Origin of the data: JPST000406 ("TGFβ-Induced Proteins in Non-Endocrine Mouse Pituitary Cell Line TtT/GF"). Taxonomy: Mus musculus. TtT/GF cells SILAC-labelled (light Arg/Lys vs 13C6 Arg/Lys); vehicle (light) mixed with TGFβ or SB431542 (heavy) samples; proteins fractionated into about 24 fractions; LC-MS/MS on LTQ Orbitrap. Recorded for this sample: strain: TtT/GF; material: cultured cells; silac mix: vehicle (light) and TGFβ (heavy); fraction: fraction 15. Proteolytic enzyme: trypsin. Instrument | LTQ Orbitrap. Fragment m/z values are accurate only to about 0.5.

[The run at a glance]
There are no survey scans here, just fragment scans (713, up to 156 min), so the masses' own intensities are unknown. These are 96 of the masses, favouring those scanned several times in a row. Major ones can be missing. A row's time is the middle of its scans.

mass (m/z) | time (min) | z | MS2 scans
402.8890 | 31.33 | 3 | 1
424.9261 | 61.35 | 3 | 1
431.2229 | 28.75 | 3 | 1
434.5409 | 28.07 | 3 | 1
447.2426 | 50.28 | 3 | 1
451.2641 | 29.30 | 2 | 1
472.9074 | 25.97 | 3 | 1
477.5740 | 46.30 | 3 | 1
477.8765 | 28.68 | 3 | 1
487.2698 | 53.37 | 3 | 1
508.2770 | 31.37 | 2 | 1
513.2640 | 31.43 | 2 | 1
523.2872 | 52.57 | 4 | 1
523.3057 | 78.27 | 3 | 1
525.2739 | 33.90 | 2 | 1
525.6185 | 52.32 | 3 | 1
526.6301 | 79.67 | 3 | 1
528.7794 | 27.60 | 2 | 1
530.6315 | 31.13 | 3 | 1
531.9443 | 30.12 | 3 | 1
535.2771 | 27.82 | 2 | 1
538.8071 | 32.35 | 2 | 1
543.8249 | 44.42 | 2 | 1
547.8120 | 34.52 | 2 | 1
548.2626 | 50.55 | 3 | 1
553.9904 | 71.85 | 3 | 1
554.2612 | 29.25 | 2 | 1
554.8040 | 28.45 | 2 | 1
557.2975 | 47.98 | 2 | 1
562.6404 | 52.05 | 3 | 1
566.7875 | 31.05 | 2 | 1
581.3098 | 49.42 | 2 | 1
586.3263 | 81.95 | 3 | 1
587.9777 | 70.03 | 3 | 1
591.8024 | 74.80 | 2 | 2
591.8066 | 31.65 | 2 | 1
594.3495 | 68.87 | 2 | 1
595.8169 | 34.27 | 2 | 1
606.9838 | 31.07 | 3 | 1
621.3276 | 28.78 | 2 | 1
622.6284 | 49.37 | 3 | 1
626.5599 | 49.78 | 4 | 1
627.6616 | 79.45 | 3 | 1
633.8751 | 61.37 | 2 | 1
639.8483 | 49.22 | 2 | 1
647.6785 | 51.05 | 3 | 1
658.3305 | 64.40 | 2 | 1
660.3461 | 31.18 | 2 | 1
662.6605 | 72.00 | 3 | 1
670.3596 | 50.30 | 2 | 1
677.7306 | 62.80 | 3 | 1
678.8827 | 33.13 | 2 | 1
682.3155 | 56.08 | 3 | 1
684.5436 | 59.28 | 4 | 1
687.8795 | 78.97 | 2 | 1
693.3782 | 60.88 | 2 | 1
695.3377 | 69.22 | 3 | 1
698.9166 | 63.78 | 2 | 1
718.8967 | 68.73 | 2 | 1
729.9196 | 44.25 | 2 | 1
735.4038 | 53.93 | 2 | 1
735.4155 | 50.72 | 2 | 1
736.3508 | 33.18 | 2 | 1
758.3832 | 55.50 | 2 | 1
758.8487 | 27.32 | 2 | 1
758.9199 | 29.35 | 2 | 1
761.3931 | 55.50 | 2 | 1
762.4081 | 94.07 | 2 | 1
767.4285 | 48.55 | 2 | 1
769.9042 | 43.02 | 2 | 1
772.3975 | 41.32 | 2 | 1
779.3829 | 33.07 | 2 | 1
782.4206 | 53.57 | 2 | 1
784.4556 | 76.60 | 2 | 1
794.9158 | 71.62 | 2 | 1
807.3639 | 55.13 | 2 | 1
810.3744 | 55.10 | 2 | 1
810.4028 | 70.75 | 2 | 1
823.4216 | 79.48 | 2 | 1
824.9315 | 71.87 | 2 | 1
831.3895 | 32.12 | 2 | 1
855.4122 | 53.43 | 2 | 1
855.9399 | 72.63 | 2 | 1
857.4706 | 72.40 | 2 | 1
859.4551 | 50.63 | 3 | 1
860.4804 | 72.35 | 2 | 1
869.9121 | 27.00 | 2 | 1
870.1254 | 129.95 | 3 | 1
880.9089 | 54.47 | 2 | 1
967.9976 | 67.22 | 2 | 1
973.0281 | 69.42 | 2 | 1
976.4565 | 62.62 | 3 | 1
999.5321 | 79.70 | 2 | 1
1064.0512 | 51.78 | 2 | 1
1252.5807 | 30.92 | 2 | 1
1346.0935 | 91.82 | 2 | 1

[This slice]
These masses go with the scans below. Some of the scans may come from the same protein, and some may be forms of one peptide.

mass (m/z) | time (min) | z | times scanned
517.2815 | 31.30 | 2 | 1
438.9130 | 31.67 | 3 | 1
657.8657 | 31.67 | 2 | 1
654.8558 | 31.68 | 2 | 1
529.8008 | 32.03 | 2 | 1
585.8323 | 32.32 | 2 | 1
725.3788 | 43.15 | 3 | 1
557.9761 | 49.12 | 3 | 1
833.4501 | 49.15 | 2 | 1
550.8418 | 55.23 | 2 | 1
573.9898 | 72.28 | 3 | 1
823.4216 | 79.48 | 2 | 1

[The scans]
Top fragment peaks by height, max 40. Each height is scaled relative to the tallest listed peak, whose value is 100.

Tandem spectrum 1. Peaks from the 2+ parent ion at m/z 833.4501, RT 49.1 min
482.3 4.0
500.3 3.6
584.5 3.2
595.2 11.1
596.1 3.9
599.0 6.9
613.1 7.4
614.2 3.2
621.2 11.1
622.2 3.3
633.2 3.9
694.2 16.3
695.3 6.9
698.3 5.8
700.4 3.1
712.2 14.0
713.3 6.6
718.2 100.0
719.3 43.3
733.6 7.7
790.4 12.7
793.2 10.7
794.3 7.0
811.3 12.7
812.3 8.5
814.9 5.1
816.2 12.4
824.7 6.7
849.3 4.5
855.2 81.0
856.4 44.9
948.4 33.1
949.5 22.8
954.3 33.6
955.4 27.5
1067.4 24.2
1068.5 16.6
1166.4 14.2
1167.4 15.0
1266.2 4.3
Ions assigned:
621.2: y7+
718.2: y8+
855.2: y9+
954.3: y10+
1067.4: y11+
1166.4: y12+
633.2: y13++
500.3: b5+
712.2: b7+
811.3: b8+
948.4: b9+
694.2: b7-H2O+
793.2: b8-H2O+
622.2: y7+ iso1
695.3: b7-H2O+ iso1
713.3: b7+ iso1
719.3: y8+ iso1
812.3: b8+ iso1
856.4: y9+ iso1
949.5: b9+ iso1
1068.5: y11+ iso1
Hits: {"VTAEVVLVHPGGGSTSR": "very high, 99%"}
Source protein: Dolichyl-diphosphooligosaccharide--protein glycosyltransferase subunit 1 (Rpn1, Q91YQ5)

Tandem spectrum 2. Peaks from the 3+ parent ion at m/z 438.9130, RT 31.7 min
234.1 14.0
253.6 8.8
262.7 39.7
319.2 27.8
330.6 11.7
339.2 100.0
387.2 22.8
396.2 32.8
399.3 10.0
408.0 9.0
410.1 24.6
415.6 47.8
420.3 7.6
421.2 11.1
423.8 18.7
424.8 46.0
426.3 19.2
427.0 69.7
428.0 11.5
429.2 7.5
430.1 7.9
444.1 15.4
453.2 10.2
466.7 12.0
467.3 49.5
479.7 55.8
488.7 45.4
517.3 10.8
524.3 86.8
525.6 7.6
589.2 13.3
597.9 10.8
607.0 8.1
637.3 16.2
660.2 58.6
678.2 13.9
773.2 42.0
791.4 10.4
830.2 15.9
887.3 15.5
Ions assigned:
339.2: y3+
410.1: y4+
467.3: y5+
234.1: y5++
524.3: y6+
262.7: y6++
637.3: y7+
319.2: y7++
678.2: b6+
791.4: b7+
424.8: b8++
453.2: b9++
488.7: b10++
517.3: b11++
253.6: y6-H2O++
589.2: b5-H2O+
330.6: b6-H2O++
387.2: b7-H2O++
396.2: b7++ or y12+++
Hits: {"ELQHVALGGAGTR[+6.0201]": "very high, 99%"}
Source protein: Secretory carrier-associated membrane protein 3 (Scamp3, O35609)

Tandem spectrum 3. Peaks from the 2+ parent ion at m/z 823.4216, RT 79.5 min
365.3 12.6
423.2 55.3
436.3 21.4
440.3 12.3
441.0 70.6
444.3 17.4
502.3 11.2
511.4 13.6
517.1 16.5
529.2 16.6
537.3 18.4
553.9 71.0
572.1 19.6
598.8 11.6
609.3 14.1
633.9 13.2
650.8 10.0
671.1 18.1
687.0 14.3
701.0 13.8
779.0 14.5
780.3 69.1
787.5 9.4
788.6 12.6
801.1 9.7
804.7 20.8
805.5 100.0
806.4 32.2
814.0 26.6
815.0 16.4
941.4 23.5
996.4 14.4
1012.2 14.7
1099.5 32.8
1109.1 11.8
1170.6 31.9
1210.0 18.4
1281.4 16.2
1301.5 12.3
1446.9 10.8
Ions assigned:
365.3: y3+
436.3: y4+
537.3: y5+
941.4: y8+
1099.5: y10+
1170.6: y11+
1301.5: y12+
996.4: b10+
1281.4: b13+
779.0: y15-H2O++
529.2: b6-H2O+
687.0: b8-H2O+
Hits: {"ASGEMASAQYITAALR[+6.0201]": "very high, 99%"}
Source protein: Ubiquitin carboxyl-terminal hydrolase 14 (Usp14, Q9JMA1)

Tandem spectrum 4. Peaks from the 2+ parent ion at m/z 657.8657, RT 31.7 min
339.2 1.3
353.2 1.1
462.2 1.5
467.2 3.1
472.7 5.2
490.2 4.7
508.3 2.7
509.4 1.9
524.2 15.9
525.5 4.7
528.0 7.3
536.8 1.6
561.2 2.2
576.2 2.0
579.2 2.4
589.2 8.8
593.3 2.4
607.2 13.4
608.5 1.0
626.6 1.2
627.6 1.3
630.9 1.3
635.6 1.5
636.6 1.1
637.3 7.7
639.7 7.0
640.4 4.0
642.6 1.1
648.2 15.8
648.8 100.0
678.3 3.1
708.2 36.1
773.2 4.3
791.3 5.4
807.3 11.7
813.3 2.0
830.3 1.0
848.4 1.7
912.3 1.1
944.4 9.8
Same neutral mass as scan 2, in a different charge state and at about the same time. The peaks in common include scan 2's b6+, b7+, y3+, y5+, y6+ and y7+.
Ions assigned:
339.2: y3+
467.2: y5+
524.2: y6+
637.3: y7+
708.2: y8+
807.3: y9+
944.4: y10+
472.7: y10++
593.3: y12++
508.3: b4+
607.2: b5+
678.3: b6+
791.3: b7+
848.4: b8+
490.2: b4-H2O+
589.2: b5-H2O+
773.2: b7-H2O+
579.2: a5+
648.8: p-H2O++
Hits: {"ELQHVALGGAGTR[+6.0201]": "very high, 99%"}
Source protein: Secretory carrier-associated membrane protein 3 (Scamp3, O35609)

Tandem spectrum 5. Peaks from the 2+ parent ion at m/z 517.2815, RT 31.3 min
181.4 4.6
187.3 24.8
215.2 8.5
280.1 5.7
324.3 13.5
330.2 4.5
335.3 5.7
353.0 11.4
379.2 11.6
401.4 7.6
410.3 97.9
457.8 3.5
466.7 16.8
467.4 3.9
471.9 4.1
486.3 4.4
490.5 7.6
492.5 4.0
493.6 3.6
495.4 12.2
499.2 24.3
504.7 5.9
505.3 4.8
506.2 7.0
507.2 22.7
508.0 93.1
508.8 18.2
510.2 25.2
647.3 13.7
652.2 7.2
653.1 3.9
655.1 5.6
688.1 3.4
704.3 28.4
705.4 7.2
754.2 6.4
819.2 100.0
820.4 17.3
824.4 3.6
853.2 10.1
Ions assigned:
280.1: y2+
379.2: y3+
510.2: y4+
647.3: y5+
324.3: y5++
704.3: y6+
353.0: y6++
819.2: y7+
410.3: y7++
466.7: y8++
215.2: b2+
330.2: b3+
655.1: b6+
754.2: b7+
506.2: b5-H2O+
508.0: p-H2O++
705.4: y6+ iso1
820.4: y7+ iso1
Hits: {"TLDGHMVVR[+6.0201]": "very high, 99%"}
Source protein: Neural cell adhesion molecule 1 (Ncam1, P13595)

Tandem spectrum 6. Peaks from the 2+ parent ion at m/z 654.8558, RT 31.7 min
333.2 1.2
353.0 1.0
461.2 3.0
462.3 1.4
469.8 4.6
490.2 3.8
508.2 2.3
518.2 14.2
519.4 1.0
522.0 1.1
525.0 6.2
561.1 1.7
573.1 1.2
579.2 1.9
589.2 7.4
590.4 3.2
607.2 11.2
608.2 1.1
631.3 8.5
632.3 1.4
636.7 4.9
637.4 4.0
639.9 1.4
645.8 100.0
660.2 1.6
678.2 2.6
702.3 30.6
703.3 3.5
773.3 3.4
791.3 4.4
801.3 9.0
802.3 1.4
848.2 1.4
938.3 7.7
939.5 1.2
Relative to scan 4, the neutral mass is about 6.02 Da lighter. Recurring here: that scan's b4+, b5+, b6+ and b7+. Moved by the same mass: that scan's y5+ to 461.2, y6+ to 518.2, y7+ to 631.3, y8+ to 702.3, y9+ to 801.3.
Ions assigned:
461.2: y5+
518.2: y6+
631.3: y7+
702.3: y8+
801.3: y9+
938.3: y10+
469.8: y10++
508.2: b4+
607.2: b5+
678.2: b6+
791.3: b7+
490.2: b4-H2O+
589.2: b5-H2O+
773.3: b7-H2O+
645.8: p-H2O++
519.4: y6+ iso1
590.4: b5-H2O+ iso1
608.2: b5+ iso1
632.3: y7+ iso1
703.3: y8+ iso1
802.3: y9+ iso1
939.5: y10+ iso1
Hits: {"ELQHVALGGAGTR": "very high, 99%"}
Source protein: Secretory carrier-associated membrane protein 3 (Scamp3, O35609)

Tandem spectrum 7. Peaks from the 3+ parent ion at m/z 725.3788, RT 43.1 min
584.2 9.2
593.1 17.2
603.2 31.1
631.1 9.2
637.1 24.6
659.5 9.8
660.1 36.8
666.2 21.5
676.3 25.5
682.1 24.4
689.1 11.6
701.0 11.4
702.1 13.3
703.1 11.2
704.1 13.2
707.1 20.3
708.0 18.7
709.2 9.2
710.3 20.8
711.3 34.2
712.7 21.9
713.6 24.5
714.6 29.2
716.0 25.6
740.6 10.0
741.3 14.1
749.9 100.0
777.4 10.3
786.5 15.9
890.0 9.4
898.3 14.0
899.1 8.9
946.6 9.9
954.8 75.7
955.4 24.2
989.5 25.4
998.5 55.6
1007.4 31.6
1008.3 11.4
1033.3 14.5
Ions assigned:
676.3: y6+
1007.4: y9+
786.5: y14++
603.2: b5+
1033.3: b9+
584.2: b10++
749.9: b13++
898.3: b16++
954.8: b17++
998.5: b18++
1008.3: y9+ iso1
Hits: {"VER[+6.0201]PDSQTNK[+6.0201]PPHPSLLSC[+57.0215]": "low, 50%"}
Source protein: ATPase family AAA domain-containing protein 3A (Atad3a, Q925I1), if the peptide is right

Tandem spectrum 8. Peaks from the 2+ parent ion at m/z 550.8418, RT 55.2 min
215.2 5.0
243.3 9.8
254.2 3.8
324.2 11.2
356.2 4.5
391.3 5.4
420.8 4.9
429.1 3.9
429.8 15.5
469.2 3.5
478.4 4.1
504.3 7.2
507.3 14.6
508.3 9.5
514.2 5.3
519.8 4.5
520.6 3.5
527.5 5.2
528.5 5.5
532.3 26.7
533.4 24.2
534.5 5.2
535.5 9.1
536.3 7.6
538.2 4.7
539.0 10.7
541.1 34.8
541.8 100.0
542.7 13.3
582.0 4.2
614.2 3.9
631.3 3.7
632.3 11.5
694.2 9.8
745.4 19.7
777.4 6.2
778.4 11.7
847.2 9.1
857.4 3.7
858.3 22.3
Ions assigned:
254.2: y2+
391.3: y3+
504.3: y4+
632.3: y5+
745.4: y6+
858.3: y7+
429.8: y7++
243.3: b2+
356.2: b3+
469.2: b4+
847.2: b7+
614.2: y5-H2O+
215.2: a2+
541.8: p-H2O++
Hits: {"LEILQIHTK[+6.0201]": "very high, 99%"}
Source protein: Transitional endoplasmic reticulum ATPase (Vcp, Q01853)

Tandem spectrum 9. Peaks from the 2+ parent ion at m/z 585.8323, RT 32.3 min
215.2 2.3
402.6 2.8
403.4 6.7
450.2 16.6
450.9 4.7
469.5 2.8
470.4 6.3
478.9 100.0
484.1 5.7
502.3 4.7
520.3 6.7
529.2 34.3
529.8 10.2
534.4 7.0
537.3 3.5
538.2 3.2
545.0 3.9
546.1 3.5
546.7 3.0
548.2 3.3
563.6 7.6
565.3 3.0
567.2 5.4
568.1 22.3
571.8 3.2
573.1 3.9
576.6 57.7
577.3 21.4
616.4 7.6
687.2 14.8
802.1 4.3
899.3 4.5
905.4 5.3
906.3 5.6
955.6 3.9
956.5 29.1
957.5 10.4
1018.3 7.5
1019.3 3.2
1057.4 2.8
Ions assigned:
502.3: y4+
616.4: y5+
687.2: y6+
899.3: y8+
450.2: y8++
956.5: y9+
478.9: y9++
1057.4: y10+
529.2: y10++
484.1: b5+
905.4: b9+
1018.3: b10+
537.3: b6-H2O+
576.6: p-H2O++
957.5: y9+ iso1
1019.3: b10+ iso1
Hits: {"ITGPDANVHLK[+6.0201]": "very high, 99%"}
Source protein: AHNAK nucleoprotein (Ahnak, E9Q616)

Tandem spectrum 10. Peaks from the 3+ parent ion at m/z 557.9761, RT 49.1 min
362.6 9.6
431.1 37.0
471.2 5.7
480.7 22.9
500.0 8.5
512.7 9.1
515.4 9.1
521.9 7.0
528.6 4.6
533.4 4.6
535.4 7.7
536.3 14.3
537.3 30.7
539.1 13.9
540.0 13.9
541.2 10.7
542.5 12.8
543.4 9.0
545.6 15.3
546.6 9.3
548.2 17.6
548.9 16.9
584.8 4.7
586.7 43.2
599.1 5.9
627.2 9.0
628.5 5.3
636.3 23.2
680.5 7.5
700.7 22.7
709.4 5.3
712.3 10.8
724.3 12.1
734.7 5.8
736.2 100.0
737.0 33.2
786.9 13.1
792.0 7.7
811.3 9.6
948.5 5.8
Relative to scan 1, this peptide measures about 6.02 Da heavier. The peaks in common include scan 1's b5+, b7+, b8+ and b9+. Moved by the same mass, divided by the ion's charge: scan 1's y7+ to 627.2, y8+ to 724.3, y13++ to 636.3.
Ions assigned:
627.2: y7+
724.3: y8+
362.6: y8++
431.1: y9++
480.7: y10++
537.3: y11++
586.7: y12++
636.3: y13++
700.7: y14++
736.2: y15++
786.9: y16++
500.0: b5+
599.1: b6+
712.3: b7+
811.3: b8+
948.5: b9+
Hits: {"VTAEVVLVHPGGGSTSR[+6.0201]": "very high, 99%"}
Source protein: Dolichyl-diphosphooligosaccharide--protein glycosyltransferase subunit 1 (Rpn1, Q91YQ5)

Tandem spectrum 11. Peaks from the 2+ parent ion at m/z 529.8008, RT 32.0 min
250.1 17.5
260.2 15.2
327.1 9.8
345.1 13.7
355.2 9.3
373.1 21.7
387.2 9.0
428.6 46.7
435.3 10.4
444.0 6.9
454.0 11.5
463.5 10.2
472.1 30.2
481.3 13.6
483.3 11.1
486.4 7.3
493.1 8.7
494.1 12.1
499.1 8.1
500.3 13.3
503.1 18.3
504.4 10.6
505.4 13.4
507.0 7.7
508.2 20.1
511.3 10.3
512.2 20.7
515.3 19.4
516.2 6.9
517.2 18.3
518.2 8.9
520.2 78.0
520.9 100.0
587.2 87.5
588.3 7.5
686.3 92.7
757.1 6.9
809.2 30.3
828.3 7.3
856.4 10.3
Ions assigned:
250.1: y2+
387.2: y3+
500.3: y4+
587.2: y5+
686.3: y6+
856.4: y8+
428.6: y8++
486.4: y9++
260.2: b3+
373.1: b4+
472.1: b5+
809.2: b8+
355.2: b4-H2O+
345.1: a4+
444.0: a5+
520.9: p-H2O++
588.3: y5+ iso1
Hits: {"SDGLVSIHPK[+6.0201]": "very high, 99%"}
Source protein: ATP-dependent DNA/RNA helicase DHX36 (Dhx36, Q8VHK9)

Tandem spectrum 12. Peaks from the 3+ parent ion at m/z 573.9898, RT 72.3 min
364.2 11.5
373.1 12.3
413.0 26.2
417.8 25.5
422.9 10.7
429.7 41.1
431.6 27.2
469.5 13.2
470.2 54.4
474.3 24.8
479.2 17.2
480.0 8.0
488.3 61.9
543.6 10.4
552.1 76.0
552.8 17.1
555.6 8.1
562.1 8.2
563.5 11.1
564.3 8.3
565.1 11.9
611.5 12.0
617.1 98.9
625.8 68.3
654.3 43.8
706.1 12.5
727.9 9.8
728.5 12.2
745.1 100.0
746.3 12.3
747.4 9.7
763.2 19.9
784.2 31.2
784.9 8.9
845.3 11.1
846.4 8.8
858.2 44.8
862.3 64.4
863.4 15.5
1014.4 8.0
Ions assigned:
413.0: y3+
470.2: y4+
617.1: y5+
745.1: y6+
858.2: y7+
429.7: y7++
1014.4: y9+
706.1: b6+
763.2: b7+
862.3: b8+
431.6: b8++
488.3: b9++
552.1: b10++
625.8: b11++
654.3: b12++
784.2: b14++
373.1: y6++ or b7-H2O++
746.3: y6+ iso1
863.4: b8+ iso1
Hits: {"LLHDQVGVIQFGPYK[+6.0201]": "very high, 99%"}
Source protein: Coatomer subunit alpha (Copa, Q8CIE6)

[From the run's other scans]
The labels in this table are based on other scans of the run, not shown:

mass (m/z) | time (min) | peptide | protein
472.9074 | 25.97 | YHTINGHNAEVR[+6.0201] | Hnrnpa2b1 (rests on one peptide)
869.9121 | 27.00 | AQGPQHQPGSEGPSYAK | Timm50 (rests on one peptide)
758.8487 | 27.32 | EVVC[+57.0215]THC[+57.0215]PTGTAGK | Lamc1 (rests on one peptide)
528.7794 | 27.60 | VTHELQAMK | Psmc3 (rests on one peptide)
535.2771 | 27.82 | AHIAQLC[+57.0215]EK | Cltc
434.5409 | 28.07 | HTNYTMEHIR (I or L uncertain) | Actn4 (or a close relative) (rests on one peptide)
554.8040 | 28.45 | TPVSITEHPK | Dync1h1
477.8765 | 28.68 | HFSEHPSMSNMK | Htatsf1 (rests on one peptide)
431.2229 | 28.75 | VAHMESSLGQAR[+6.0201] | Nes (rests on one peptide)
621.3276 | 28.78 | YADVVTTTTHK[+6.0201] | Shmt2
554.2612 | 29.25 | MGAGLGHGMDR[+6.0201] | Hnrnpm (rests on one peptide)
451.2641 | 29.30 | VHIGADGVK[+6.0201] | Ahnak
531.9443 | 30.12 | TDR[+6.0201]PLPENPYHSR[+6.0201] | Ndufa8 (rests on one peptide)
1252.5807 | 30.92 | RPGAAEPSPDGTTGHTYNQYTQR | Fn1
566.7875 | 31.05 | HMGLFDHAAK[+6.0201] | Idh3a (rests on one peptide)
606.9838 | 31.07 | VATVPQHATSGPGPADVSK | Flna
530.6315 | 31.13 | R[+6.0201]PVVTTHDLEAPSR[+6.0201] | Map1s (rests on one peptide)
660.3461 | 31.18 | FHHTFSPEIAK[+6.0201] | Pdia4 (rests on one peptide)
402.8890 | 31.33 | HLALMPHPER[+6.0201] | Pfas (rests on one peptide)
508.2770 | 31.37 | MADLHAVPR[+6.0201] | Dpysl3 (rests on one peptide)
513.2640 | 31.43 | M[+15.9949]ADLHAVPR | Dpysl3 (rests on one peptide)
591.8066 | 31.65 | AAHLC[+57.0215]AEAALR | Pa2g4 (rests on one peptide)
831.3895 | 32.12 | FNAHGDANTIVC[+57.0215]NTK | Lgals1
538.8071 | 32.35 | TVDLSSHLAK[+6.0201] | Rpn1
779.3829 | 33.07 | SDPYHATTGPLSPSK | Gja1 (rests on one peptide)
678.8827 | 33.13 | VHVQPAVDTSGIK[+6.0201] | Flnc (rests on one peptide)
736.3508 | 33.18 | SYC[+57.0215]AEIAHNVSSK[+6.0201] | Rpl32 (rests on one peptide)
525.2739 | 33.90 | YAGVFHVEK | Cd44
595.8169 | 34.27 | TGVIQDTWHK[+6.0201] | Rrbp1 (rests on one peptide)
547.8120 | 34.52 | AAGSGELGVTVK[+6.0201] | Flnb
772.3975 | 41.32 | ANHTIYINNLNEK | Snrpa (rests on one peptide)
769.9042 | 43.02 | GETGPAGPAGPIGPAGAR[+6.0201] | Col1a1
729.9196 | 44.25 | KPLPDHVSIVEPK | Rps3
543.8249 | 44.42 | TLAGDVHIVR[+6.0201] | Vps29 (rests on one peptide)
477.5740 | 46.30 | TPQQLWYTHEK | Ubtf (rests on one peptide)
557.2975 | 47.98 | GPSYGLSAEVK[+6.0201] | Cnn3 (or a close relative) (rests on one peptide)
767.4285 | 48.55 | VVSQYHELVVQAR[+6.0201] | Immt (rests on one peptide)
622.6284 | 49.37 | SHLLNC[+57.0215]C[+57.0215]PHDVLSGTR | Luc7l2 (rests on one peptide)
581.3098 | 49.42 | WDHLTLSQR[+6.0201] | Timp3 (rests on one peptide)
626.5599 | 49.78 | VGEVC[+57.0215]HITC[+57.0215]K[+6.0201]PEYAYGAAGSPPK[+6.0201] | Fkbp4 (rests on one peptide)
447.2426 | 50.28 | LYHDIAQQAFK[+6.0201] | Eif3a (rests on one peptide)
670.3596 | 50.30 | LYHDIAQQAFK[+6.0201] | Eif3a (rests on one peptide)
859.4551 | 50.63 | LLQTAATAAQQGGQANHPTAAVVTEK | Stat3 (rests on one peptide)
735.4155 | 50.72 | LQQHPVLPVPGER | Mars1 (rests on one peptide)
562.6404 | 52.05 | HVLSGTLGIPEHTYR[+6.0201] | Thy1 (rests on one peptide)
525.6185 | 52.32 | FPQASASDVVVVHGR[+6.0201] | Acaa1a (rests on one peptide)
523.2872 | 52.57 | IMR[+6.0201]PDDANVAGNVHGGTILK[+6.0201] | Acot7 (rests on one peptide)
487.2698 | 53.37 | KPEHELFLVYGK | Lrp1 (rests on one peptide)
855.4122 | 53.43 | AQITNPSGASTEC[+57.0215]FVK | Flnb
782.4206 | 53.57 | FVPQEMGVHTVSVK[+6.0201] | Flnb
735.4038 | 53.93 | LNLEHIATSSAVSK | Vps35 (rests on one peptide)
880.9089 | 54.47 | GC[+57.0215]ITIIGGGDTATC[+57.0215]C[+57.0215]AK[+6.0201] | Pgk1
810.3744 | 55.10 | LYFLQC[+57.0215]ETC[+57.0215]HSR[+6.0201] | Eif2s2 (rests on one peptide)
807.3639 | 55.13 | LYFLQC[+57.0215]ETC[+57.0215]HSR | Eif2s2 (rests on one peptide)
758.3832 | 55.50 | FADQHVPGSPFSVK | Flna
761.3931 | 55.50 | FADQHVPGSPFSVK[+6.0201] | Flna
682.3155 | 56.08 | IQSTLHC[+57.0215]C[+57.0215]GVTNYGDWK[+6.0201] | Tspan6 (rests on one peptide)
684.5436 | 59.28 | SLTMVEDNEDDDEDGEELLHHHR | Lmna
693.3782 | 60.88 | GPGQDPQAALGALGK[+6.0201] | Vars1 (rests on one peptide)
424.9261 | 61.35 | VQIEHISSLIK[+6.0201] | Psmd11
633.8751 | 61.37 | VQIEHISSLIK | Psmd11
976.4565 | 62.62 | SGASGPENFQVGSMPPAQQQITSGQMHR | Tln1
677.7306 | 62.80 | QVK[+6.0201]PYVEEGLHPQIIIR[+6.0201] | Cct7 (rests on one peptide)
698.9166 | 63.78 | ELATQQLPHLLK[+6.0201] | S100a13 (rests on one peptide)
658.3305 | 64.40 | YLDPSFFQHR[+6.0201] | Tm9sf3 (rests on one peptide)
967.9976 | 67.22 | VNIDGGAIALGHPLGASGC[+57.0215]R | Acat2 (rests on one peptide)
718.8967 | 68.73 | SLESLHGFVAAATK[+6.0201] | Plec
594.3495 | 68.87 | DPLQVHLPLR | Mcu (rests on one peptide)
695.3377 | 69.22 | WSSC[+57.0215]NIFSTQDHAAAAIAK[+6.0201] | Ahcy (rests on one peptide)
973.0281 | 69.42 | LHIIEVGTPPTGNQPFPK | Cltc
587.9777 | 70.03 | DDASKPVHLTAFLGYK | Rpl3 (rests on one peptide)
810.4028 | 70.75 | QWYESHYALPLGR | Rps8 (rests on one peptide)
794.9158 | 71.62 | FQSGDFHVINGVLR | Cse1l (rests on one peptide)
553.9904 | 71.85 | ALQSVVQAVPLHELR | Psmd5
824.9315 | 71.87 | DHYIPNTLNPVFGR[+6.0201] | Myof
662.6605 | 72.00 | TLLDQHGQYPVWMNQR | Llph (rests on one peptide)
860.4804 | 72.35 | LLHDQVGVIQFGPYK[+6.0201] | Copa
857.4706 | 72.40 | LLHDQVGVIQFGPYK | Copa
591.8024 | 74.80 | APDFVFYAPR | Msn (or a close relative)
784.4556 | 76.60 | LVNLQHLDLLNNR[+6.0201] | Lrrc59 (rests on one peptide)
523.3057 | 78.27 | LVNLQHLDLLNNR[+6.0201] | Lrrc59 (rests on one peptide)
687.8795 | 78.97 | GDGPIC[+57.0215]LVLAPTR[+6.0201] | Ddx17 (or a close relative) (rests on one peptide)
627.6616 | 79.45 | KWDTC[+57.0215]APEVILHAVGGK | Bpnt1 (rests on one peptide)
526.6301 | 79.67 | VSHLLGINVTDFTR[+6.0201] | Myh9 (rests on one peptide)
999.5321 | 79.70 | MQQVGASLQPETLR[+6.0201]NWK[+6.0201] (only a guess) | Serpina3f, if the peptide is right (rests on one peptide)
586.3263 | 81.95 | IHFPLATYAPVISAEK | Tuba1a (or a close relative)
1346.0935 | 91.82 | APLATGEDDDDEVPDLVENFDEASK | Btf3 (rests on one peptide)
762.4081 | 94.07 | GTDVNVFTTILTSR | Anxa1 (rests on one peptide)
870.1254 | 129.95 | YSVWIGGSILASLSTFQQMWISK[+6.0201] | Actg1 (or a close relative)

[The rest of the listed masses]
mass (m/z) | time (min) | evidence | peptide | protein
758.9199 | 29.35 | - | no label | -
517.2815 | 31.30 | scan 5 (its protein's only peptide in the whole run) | TLDGHMVVR[+6.0201] | Ncam1 (rests on one peptide)
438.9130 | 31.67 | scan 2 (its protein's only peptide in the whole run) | ELQHVALGGAGTR[+6.0201] | Scamp3 (rests on one peptide)
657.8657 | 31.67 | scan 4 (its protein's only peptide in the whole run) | ELQHVALGGAGTR[+6.0201] | Scamp3 (rests on one peptide)
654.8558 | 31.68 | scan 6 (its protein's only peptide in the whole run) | ELQHVALGGAGTR | Scamp3 (rests on one peptide)
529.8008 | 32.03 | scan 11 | SDGLVSIHPK[+6.0201] | Dhx36
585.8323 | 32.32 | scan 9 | ITGPDANVHLK[+6.0201] | Ahnak
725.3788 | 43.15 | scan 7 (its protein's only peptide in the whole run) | VER[+6.0201]PDSQTNK[+6.0201]PPHPSLLSC[+57.0215] (only a guess) | Atad3a, if the peptide is right (rests on one peptide)
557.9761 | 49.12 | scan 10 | VTAEVVLVHPGGGSTSR[+6.0201] | Rpn1
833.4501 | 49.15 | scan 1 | VTAEVVLVHPGGGSTSR | Rpn1
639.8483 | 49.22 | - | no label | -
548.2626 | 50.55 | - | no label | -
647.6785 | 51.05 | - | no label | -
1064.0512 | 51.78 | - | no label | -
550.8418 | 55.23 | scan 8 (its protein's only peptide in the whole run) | LEILQIHTK[+6.0201] | Vcp (rests on one peptide)
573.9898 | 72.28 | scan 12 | LLHDQVGVIQFGPYK[+6.0201] | Copa
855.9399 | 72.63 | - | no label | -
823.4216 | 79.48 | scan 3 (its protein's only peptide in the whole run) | ASGEMASAQYITAALR[+6.0201] | Usp14 (rests on one peptide)